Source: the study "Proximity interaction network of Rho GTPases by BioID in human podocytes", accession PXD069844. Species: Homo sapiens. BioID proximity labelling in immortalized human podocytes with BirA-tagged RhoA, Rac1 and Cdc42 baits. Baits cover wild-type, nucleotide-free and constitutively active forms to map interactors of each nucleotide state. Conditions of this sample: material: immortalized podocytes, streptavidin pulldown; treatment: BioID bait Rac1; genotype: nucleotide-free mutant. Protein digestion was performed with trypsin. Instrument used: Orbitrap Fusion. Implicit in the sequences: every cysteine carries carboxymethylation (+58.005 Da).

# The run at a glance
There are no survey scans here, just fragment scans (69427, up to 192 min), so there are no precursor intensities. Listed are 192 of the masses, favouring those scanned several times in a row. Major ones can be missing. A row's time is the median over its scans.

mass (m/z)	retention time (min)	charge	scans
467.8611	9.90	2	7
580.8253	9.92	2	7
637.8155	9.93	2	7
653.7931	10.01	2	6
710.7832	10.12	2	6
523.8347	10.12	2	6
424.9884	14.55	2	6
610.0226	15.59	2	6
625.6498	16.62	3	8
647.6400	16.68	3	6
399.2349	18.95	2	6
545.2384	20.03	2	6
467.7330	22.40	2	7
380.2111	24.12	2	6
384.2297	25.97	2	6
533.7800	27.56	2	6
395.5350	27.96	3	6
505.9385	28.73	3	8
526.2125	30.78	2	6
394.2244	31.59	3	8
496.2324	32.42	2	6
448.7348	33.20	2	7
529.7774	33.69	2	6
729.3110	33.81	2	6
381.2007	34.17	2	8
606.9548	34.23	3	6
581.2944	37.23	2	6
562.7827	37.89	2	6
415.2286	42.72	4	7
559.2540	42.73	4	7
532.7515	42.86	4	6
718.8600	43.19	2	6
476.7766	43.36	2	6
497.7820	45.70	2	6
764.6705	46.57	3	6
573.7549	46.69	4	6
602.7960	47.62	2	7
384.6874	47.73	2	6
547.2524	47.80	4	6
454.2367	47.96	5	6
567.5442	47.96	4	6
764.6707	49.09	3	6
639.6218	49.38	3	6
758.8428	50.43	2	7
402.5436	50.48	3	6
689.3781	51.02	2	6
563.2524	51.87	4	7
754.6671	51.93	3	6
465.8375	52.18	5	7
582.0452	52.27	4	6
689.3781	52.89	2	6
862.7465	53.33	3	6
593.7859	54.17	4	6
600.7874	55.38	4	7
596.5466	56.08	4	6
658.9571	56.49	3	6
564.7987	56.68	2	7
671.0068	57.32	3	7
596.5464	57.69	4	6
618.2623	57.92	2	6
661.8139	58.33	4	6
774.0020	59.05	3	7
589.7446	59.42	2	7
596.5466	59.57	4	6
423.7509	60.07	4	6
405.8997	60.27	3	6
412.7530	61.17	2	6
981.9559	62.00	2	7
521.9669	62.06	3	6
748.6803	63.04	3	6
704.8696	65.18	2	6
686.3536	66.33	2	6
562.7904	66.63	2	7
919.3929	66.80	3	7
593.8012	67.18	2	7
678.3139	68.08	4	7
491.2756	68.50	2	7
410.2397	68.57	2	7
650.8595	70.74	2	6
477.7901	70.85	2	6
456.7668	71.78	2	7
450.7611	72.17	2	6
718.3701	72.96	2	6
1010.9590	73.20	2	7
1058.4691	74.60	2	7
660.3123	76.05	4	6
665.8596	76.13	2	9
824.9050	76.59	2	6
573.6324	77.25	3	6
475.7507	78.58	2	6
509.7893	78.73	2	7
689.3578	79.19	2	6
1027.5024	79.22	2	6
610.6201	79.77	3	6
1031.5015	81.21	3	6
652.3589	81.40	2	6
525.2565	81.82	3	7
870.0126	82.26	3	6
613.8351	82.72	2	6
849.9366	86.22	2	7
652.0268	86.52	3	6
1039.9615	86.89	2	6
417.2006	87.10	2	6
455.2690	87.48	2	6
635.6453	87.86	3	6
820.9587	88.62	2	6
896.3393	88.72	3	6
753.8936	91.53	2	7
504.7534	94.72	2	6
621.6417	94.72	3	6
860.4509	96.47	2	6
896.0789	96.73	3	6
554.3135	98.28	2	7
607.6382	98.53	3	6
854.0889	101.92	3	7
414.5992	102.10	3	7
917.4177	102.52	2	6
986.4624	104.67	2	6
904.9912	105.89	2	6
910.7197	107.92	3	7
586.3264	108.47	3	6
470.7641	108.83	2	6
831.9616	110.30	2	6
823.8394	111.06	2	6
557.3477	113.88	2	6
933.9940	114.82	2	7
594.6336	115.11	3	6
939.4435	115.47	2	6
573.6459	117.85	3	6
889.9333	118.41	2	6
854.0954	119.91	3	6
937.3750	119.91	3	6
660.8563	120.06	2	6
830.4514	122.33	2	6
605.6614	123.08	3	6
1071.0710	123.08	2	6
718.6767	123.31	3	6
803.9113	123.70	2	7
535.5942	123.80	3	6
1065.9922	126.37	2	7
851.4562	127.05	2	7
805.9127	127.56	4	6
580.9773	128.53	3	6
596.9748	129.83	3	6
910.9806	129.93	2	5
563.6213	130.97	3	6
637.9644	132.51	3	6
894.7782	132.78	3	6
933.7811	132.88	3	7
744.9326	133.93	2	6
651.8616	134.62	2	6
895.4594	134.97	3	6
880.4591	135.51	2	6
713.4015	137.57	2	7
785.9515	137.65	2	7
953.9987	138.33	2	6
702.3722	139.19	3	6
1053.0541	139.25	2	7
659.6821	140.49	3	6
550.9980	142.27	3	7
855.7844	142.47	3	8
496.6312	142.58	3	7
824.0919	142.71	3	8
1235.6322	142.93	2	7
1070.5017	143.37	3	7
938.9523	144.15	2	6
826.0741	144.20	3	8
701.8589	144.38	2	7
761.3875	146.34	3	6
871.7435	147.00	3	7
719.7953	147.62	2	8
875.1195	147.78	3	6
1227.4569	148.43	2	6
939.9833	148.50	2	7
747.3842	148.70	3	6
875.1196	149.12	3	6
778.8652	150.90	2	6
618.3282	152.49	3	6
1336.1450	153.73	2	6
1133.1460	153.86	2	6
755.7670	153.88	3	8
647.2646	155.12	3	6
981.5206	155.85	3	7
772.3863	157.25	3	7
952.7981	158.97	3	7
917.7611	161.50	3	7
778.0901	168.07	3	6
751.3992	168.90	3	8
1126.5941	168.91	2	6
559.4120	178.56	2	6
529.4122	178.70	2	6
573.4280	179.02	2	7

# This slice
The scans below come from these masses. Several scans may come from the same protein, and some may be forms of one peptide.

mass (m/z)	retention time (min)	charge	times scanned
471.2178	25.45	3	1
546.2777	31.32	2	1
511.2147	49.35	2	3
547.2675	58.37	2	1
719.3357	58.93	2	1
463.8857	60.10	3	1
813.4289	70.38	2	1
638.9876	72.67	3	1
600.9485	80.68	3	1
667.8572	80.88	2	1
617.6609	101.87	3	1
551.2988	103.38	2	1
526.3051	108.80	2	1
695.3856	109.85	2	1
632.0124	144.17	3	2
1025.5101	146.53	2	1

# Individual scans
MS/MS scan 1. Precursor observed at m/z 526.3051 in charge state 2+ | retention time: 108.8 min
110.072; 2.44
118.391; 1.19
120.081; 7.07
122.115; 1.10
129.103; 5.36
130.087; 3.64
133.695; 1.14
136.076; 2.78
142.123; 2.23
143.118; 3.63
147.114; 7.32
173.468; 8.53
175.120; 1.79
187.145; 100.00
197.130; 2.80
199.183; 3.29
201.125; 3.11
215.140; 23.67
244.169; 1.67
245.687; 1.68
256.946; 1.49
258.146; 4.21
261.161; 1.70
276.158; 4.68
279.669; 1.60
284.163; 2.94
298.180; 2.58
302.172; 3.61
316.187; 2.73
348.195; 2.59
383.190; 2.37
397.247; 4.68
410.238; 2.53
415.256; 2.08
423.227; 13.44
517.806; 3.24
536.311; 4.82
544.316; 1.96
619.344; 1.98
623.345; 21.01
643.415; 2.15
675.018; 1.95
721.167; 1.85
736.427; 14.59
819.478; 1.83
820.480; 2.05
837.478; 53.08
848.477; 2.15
Candidate peptides:
  TLTLSLFEK | secure
Assigned peaks: immonium F = 120.081 | y1-H2O = 129.103 | y1-NH3 = 130.087 | y1 = 147.114 | a2 = 187.145 | b2-H2O = 197.130 | int. LS = 201.125 | b2 = 215.140 | y2-H2O = 258.146 | int. LF = 261.161 | y2 = 276.158 | int. TLS-H2O = 284.163 | b3-H2O = 298.180 | int. TLS = 302.172 | b3 = 316.187 | int. SLF = 348.195 | y7-H2O²⁺ = 410.238 | int. LTLS = 415.256 | y3 = 423.227 | y4 = 536.311 | y5 = 623.345 | y6 = 736.427 | y7 = 837.478

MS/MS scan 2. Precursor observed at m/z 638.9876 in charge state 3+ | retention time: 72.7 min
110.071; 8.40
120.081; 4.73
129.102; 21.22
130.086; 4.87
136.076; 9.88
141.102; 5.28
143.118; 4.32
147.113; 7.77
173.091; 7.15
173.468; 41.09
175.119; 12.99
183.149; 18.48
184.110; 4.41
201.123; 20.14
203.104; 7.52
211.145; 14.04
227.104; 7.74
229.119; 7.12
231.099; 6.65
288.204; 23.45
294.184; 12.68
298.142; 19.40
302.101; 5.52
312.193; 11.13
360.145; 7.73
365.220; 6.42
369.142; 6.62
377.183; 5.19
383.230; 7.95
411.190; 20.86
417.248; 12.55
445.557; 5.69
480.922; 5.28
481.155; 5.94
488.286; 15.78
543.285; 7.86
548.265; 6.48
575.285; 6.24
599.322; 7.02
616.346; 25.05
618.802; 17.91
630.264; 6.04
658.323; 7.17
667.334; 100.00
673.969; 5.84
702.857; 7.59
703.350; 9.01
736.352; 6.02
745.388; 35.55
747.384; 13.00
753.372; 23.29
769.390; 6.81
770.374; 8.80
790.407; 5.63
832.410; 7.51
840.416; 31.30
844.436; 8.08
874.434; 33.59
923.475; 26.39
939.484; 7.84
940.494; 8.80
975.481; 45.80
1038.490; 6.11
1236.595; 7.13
Candidate peptides:
  LKDDAPEAVTEEQAELR isolated at M+1 | secure
Assigned peaks: y1 = 175.119 | y2 = 288.204 | int. APE = 298.142 | int. DDA = 302.101 | int. TEE = 360.145 | y3 = 417.248 | y4 = 488.286 | b5 = 543.285 | y5-NH3 = 599.322 | y5 = 616.346 | y6 = 745.388 | y14-H2O²⁺ = 770.374 | b8 = 840.416 | y7 = 874.434 | b9 = 939.484 | b9 13C = 940.494 | y8 = 975.481

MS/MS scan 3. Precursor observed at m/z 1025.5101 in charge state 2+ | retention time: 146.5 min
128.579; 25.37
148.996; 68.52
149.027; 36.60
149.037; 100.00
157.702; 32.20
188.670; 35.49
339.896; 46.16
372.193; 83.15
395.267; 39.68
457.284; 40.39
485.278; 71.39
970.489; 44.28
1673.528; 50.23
Candidate peptides:
  [Gln->pyro-Glu]-QFLLLENEIQEEYDRK | uncertain
Assigned peaks: b3 = 372.193 | a4 = 457.284 | b4 = 485.278 | b8 = 970.489

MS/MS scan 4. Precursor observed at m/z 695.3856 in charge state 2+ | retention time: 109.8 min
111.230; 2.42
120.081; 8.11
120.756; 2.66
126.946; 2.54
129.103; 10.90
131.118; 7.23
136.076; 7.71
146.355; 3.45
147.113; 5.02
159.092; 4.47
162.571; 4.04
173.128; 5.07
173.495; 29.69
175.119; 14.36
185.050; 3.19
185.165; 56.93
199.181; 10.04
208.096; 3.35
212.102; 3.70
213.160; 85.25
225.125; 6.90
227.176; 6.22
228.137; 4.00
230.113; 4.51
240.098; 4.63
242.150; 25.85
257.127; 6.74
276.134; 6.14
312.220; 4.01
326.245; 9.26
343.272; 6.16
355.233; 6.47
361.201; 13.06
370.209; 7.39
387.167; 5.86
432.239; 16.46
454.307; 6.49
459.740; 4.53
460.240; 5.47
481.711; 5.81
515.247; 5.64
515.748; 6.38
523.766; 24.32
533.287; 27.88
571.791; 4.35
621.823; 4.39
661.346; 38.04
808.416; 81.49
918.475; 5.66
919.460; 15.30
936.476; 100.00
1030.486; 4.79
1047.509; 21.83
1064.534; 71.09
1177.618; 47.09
Candidate peptides:
  VLLQQFQTAWR | secure
Assigned peaks: immonium F = 120.081 | immonium W = 159.092 | y1 = 175.119 | a2 = 185.165 | int. LL-CO = 199.181 | b2 = 213.160 | int. LL = 227.176 | int. LQ = 242.150 | int. QQ = 257.127 | int. QF = 276.134 | b3 = 326.245 | y2 = 361.201 | int. LQQ = 370.209 | y3 = 432.239 | b4 = 454.307 | y7-H2O²⁺ = 459.740 | y8-H2O²⁺ = 523.766 | y4 = 533.287 | y5 = 661.346 | y6 = 808.416 | y7 = 936.476 | y8-NH3 = 1047.509 | y8 = 1064.534 | y9 = 1177.618

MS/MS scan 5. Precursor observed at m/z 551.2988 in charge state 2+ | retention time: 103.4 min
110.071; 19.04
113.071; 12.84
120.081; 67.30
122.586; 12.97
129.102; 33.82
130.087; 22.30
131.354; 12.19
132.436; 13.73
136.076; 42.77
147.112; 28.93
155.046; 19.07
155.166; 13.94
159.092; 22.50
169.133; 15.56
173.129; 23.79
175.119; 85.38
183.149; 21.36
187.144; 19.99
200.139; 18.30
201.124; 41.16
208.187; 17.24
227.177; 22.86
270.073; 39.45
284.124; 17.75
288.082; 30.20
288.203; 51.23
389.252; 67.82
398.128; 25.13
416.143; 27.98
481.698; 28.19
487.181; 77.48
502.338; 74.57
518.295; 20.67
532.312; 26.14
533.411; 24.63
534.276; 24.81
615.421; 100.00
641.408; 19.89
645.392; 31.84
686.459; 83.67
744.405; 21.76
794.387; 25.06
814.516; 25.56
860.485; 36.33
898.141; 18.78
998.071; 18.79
Candidate peptides:
  [Formyl]-GSDQAIITLR | probable
Assigned peaks: b2-H2O = 155.046 | y1 = 175.119 | int. II = 227.177 | b3-H2O = 270.073 | b3 = 288.082 | y2 = 288.203 | y3 = 389.252 | b4-H2O = 398.128 | b4 = 416.143 | b5 = 487.181 | y4 = 502.338 | y5 = 615.421 | y6 = 686.459 | y7 = 814.516

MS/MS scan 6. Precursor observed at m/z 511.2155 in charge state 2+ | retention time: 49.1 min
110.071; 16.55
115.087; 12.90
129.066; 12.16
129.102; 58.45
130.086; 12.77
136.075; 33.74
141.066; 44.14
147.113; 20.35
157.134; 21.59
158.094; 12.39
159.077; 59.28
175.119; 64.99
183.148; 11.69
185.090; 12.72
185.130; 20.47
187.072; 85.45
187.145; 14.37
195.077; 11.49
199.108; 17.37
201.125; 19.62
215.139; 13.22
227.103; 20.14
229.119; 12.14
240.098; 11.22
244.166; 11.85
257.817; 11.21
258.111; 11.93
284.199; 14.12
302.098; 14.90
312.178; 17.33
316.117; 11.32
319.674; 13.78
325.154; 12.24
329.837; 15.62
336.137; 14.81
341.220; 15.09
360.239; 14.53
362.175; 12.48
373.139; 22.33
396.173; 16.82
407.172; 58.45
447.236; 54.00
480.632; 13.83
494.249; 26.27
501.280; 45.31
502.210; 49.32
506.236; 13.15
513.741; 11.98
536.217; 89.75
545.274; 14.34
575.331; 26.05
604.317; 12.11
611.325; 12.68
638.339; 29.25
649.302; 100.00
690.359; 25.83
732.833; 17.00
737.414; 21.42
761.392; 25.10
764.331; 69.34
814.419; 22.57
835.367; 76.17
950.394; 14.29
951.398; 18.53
Candidate peptides:
  ADADLEACR | secure
Assigned peaks: y1-NH3 = 158.094 | a2 = 159.077 | y1 = 175.119 | b2 = 187.072 | int. DL-CO = 201.125 | int. DL = 229.119 | b3-H2O = 240.098 | b3 = 258.111 | int. DAD = 302.098 | y5²⁺ = 325.154 | y2 = 336.137 | b4 = 373.139 | y3 = 407.172 | precursor-H2O²⁺ = 502.210 | y4 = 536.217 | y5 = 649.302 | y6 = 764.331 | y7 = 835.367 | y8 = 950.394

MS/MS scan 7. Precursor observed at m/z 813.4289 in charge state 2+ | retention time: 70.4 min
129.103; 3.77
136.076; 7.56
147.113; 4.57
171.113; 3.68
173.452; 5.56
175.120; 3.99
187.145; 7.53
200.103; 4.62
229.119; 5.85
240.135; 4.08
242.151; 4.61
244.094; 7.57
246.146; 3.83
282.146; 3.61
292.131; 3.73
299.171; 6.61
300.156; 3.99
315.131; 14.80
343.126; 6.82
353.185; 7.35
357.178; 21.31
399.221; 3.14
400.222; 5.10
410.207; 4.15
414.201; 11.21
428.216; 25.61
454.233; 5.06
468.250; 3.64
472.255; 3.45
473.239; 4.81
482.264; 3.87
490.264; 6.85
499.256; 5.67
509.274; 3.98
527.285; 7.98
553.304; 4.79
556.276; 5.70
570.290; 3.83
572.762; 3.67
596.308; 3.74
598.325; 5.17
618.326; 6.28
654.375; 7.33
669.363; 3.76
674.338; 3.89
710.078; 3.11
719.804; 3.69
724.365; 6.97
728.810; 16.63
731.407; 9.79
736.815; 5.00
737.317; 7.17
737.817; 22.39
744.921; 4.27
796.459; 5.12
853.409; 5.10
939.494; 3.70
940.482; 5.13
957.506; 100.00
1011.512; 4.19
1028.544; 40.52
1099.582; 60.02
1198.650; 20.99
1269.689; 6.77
Candidate peptides:
  LDQAVAAPELQQQSK | secure
Assigned peaks: y1-H2O = 129.103 | y1 = 147.113 | int. AV = 171.113 | int. QA = 200.103 | b2 = 229.119 | int. AAP = 240.135 | int. LQ = 242.151 | int. DQ = 244.094 | int. QAV = 299.171 | int. DQA = 315.131 | b3 = 357.178 | a4 = 400.222 | b4-H2O = 410.207 | int. DQAV = 414.201 | b4 = 428.216 | int. PELQ = 468.250 | y4-H2O = 472.255 | y4-NH3 = 473.239 | y4 = 490.264 | int. ELQQ = 499.256 | b5-H2O = 509.274 | b5 = 527.285 | int. PELQQ = 596.308 | b6 = 598.325 | y5 = 618.326 | b7 = 669.363 | int. PELQQQ = 724.365 | y6 = 731.407 | y8-H2O = 939.494 | y8-NH3 = 940.482 | y8 = 957.506 | y9-NH3 = 1011.512 | y9 = 1028.544 | y10 = 1099.582 | y11 = 1198.650 | y12 = 1269.689

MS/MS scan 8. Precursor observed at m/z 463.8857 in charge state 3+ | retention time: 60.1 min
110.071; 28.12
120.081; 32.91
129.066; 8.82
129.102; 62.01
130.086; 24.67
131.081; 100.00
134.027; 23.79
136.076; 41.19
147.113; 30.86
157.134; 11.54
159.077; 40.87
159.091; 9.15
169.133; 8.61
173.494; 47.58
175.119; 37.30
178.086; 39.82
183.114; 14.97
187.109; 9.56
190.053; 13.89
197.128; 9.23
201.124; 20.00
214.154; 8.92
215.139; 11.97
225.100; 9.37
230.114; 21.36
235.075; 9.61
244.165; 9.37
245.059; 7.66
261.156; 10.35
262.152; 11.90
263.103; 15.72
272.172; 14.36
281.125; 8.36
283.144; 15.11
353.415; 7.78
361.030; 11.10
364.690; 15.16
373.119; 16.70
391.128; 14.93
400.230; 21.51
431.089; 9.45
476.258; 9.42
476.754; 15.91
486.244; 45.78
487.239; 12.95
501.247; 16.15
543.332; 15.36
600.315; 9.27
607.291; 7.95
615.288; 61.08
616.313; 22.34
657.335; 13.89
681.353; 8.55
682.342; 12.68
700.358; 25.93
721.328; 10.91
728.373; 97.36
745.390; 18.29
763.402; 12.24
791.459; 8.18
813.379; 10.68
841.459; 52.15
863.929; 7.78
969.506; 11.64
Candidate peptides:
  SACTQILESHSR | secure
Assigned peaks: immonium H = 110.071 | a2 = 131.081 | b2 = 159.077 | y1 = 175.119 | y2 = 262.152 | y6²⁺ = 364.690 | int. CTQ-H2O = 373.119 | int. CTQ = 391.128 | y8-H2O²⁺ = 476.258 | y8-NH3²⁺ = 476.754 | y4 = 486.244 | y10-H2O²⁺ = 607.291 | y5 = 615.288 | y6 = 728.373 | y7 = 841.459 | y8 = 969.506

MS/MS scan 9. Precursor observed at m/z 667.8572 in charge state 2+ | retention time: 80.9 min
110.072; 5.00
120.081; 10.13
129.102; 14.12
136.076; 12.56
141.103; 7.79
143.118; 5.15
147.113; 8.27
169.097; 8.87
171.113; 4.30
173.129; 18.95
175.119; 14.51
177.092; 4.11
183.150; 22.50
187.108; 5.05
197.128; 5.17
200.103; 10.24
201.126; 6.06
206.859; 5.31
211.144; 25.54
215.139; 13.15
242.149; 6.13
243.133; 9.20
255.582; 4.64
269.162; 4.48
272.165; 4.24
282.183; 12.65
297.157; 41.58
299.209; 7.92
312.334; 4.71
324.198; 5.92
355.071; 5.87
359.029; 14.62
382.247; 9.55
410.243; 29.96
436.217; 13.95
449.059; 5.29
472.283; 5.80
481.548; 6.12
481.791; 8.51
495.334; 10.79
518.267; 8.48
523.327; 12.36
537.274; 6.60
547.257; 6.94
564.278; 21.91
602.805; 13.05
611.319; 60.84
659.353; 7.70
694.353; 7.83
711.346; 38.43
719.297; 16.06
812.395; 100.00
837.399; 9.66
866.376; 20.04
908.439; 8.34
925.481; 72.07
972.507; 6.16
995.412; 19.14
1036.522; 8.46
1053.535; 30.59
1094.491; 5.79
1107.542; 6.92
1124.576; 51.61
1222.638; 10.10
Candidate peptides:
  LPAQLTFQSSSR | secure
Assigned peaks: immonium F = 120.081 | int. PA-CO = 141.103 | int. PA = 169.097 | y1 = 175.119 | a2 = 183.150 | int. LT-H2O = 197.128 | int. AQ = 200.103 | b2 = 211.144 | int. LT = 215.139 | int. QL = 242.149 | b3 = 282.183 | int. PAQ = 297.157 | a4 = 382.247 | b4 = 410.243 | y4 = 436.217 | a5 = 495.334 | y9-H2O²⁺ = 518.267 | b5 = 523.327 | y5 = 564.278 | y11-NH3²⁺ = 602.805 | y11²⁺ = 611.319 | precursor-NH3²⁺ = 659.353 | y6 = 711.346 | y7 = 812.395 | y8 = 925.481 | y9 = 1053.535 | y10-NH3 = 1107.542 | y10 = 1124.576

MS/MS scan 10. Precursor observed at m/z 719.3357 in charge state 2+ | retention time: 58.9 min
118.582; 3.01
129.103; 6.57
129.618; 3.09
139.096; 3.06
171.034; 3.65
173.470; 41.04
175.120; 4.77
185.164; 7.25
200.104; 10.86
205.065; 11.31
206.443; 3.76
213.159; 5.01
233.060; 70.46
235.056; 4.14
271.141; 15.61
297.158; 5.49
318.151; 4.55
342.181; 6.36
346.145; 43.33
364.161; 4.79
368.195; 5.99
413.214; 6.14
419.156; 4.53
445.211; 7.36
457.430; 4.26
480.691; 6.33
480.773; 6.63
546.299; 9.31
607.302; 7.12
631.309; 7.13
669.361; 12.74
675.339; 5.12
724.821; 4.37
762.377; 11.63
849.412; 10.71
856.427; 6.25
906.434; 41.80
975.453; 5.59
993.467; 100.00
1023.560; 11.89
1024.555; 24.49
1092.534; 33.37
Candidate peptides:
  CALVSGSSEAQTAR | secure
Assigned peaks: y1 = 175.120 | int. LV-CO = 185.164 | int. AQ = 200.104 | a2 = 205.065 | int. LV = 213.159 | b2 = 233.060 | a3 = 318.151 | b3 = 346.145 | b4 = 445.211 | y5 = 546.299 | y6 = 675.339 | y7 = 762.377 | y8 = 849.412 | y9 = 906.434 | y10-H2O = 975.453 | y10 = 993.467 | y11 = 1092.534

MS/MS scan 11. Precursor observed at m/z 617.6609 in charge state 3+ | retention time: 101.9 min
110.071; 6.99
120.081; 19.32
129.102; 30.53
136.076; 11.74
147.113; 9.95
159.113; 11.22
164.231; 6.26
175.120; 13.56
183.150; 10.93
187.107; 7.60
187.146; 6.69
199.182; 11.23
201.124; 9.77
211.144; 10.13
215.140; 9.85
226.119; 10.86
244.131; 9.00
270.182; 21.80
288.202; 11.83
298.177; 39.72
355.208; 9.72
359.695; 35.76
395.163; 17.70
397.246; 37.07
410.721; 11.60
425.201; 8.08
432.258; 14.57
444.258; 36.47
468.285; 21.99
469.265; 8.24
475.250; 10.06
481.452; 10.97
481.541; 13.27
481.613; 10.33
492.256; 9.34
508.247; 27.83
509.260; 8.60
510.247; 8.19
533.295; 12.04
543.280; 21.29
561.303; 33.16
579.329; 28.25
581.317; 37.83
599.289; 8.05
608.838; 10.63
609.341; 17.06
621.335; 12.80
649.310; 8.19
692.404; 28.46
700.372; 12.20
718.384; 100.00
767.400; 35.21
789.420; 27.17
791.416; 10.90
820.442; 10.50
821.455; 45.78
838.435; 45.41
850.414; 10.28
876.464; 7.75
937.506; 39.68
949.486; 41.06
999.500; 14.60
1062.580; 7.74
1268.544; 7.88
Candidate peptides:
  VSPHASLQELAPIICSK | secure
Assigned peaks: immonium H = 110.071 | y1-H2O = 129.102 | y1 = 147.113 | a2 = 159.113 | b2 = 187.107 | y6²⁺ = 359.695 | y3 = 395.163 | b8²⁺ = 410.721 | b9²⁺ = 475.250 | b5 = 492.256 | y4 = 508.247 | y5 = 621.335 | y6-H2O = 700.372 | y6 = 718.384 | y7 = 789.420 | b8 = 820.442 | y16²⁺ = 876.464 | b9 = 949.486 | b10 = 1062.580

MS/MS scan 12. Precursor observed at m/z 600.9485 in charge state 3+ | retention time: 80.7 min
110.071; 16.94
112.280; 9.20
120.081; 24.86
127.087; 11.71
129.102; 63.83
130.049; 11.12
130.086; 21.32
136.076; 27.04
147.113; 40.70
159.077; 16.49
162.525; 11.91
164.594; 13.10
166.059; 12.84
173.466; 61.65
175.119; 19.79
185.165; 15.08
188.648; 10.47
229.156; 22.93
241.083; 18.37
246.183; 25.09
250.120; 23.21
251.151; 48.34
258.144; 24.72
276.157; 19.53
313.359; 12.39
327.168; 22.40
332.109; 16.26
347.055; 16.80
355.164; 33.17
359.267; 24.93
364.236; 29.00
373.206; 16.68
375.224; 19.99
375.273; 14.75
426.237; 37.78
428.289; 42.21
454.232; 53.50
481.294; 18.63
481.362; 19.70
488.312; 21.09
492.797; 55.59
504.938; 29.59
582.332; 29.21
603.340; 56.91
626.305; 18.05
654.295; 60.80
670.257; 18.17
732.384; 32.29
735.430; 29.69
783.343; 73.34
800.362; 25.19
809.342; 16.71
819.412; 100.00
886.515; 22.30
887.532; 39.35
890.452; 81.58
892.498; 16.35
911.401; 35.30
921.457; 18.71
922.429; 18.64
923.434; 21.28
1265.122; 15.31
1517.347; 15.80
Candidate peptides:
  IHLCEEQASEDLVEK | secure
Assigned peaks: immonium H = 110.071 | y1-H2O = 129.102 | y1-NH3 = 130.086 | y1 = 147.113 | b2 = 251.151 | y2-H2O = 258.144 | y2 = 276.157 | int. SED = 332.109 | b3 = 364.236 | y3 = 375.224 | y4 = 488.312 | y5 = 603.340 | a5 = 626.305 | b5 = 654.295 | y6 = 732.384 | b6 = 783.343 | y7 = 819.412 | y8 = 890.452 | b7 = 911.401

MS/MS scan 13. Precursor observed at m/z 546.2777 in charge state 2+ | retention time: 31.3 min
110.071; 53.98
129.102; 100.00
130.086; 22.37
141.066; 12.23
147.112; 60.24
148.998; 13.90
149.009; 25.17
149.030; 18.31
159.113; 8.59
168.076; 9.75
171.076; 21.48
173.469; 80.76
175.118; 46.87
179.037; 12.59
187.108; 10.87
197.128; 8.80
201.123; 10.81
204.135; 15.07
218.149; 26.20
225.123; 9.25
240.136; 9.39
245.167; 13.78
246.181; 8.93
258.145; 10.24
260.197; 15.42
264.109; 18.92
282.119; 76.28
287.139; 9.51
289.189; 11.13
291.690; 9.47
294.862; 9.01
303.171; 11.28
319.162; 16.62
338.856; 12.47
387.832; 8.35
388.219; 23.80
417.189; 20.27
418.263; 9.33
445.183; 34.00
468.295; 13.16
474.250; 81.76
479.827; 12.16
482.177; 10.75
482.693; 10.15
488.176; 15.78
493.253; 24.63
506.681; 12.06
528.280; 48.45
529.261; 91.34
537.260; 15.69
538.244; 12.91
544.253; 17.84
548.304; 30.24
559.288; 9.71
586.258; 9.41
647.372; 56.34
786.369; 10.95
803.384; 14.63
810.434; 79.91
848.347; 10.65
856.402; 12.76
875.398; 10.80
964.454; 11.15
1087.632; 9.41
Candidate peptides:
  SGHYVTSAAAK | secure
Assigned peaks: immonium H = 110.071 | y1-H2O = 129.102 | y1-NH3 = 130.086 | y1 = 147.112 | y2-NH3 = 201.123 | y2 = 218.149 | b3-H2O = 264.109 | b3 = 282.119 | y3 = 289.189 | a4 = 417.189 | b4 = 445.183 | y9²⁺ = 474.250 | b5 = 544.253 | y6 = 548.304 | y7 = 647.372 | y8 = 810.434 | b9-H2O = 856.402

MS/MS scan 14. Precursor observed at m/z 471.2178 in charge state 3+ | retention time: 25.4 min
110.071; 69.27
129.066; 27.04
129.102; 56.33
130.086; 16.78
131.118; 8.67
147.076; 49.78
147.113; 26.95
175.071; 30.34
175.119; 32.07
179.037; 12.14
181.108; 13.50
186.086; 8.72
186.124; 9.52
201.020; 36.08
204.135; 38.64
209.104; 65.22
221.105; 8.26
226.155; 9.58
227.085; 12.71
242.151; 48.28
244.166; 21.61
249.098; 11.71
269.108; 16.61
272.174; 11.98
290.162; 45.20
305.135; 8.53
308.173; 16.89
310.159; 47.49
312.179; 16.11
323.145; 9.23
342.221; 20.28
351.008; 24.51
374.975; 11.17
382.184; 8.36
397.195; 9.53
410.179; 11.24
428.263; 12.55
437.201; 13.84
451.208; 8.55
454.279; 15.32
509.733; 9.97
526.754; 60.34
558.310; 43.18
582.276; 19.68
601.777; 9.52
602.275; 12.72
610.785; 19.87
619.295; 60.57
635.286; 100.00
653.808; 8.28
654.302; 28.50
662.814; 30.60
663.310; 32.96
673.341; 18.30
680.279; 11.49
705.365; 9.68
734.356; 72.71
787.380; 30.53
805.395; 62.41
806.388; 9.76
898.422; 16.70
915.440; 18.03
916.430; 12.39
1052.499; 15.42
Candidate peptides:
  SSGQHQNDK[Biotin]GK | probable
Assigned peaks: immonium H = 110.071 | y1-H2O = 129.102 | y1-NH3 = 130.086 | a2 = 147.076 | y1 = 147.113 | b2 = 175.071 | y2-H2O = 186.124 | y2 = 204.135 | int. GQH = 323.145 | int. SGQH = 410.179 | int. GQHQ = 451.208 | y7²⁺ = 526.754 | y3 = 558.310 | y8-NH3²⁺ = 582.276 | y9-NH3²⁺ = 610.785 | y9²⁺ = 619.295 | y10-H2O²⁺ = 653.808 | y10-NH3²⁺ = 654.302 | y10²⁺ = 662.814 | y10²⁺ 13C = 663.310 | y4 = 673.341 | y5 = 787.380 | y6-NH3 = 898.422 | y6 = 915.440 | y7 = 1052.499

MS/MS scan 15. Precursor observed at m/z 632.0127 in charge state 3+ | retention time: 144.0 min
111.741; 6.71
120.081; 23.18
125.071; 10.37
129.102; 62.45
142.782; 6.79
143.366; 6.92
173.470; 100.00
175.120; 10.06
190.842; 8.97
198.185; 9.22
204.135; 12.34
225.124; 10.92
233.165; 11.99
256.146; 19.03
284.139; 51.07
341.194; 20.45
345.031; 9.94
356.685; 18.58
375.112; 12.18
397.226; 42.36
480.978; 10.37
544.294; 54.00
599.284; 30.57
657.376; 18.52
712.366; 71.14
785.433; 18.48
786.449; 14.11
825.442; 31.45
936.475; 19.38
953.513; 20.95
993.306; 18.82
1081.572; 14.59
Candidate peptides:
  GVPWLFLQQILEEHGK | probable
Assigned peaks: immonium F = 120.081 | a2 = 129.102 | y2 = 204.135 | int. PW-CO = 256.146 | int. PW = 284.139 | y3 = 341.194 | y6²⁺ = 356.685 | int. PWL = 397.226 | int. PWLF = 544.294 | y5 = 599.284 | int. PWLFL = 657.376 | y6 = 712.366 | int. PWLFLQ = 785.433 | y7 = 825.442 | y8-NH3 = 936.475 | y8 = 953.513 | y9 = 1081.572

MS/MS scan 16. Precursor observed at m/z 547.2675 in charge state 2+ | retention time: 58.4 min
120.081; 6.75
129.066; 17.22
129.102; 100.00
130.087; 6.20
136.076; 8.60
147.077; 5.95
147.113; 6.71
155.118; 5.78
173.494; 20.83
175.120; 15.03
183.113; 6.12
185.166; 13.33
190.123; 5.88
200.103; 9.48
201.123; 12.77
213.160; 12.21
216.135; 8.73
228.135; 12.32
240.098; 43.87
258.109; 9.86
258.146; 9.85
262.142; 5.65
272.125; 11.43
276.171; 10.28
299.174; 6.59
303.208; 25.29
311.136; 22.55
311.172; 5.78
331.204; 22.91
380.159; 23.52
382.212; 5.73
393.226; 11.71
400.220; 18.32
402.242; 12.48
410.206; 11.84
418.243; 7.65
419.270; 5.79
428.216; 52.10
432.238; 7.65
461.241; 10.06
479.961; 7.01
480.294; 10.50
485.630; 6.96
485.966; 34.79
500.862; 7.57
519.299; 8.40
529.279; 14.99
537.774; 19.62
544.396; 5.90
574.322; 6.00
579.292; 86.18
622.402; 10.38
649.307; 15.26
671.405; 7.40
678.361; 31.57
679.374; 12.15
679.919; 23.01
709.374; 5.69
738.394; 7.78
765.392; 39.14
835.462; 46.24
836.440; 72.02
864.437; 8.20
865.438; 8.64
Candidate peptides:
  EQASVGEAFR | secure
Assigned peaks: immonium F = 120.081 | y1 = 175.120 | b2-H2O = 240.098 | b2 = 258.109 | int. ASV = 258.146 | b3-H2O = 311.136 | y3 = 393.226 | y8-NH3²⁺ = 410.206 | y5 = 579.292 | y6 = 678.361 | y7 = 765.392

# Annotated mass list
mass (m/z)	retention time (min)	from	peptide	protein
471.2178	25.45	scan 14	SSGQHQNDK[Biotin]GK	BSG
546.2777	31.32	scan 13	SGHYVTSAAAK	COBLL1
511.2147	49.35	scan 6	ADADLEACR	EVC2
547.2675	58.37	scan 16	EQASVGEAFR	EVC2
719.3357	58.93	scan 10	CALVSGSSEAQTAR	EVC2
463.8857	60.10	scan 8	SACTQILESHSR	EVC2
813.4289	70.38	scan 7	LDQAVAAPELQQQSK	EVC2
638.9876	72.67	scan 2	LKDDAPEAVTEEQAELR isolated at M+1	EVC2
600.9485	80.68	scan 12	IHLCEEQASEDLVEK	EVC2
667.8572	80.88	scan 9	LPAQLTFQSSSR	EVC2
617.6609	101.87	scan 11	VSPHASLQELAPIICSK	COBLL1
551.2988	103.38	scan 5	[Formyl]-GSDQAIITLR	BSG
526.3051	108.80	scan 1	TLTLSLFEK	EVC2
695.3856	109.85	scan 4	VLLQQFQTAWR	EVC2
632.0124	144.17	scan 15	GVPWLFLQQILEEHGK	EVC2
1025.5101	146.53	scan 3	[Gln->pyro-Glu]-QFLLLENEIQEEYDRK (uncertain)	EVC2, if the peptide is right

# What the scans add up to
- Scans 1, 2, 4, 6, 7, 8, 9, 10, 12, 15 and 16: 11 peptides of Limbin (EVC2, Q86UK5). These scans cover residues 171-184, 261-272, 391-399, 689-698, 738-746, 767-782, 810-826, 875-885, 892-906, 929-943 and 1008-1019 of its 1308 residues. Scan 3 may belong here too.
- Scans 5 and 14: 2 peptides of Basigin (BSG, P35613). These scans cover residues 308-317 and 367-377 of its 385 residues.
- Scans 11 and 13: 2 peptides of Cordon-bleu protein-like 1 (COBLL1, Q53SF7). These scans cover residues 163-179 and 876-886 of its 1128 residues.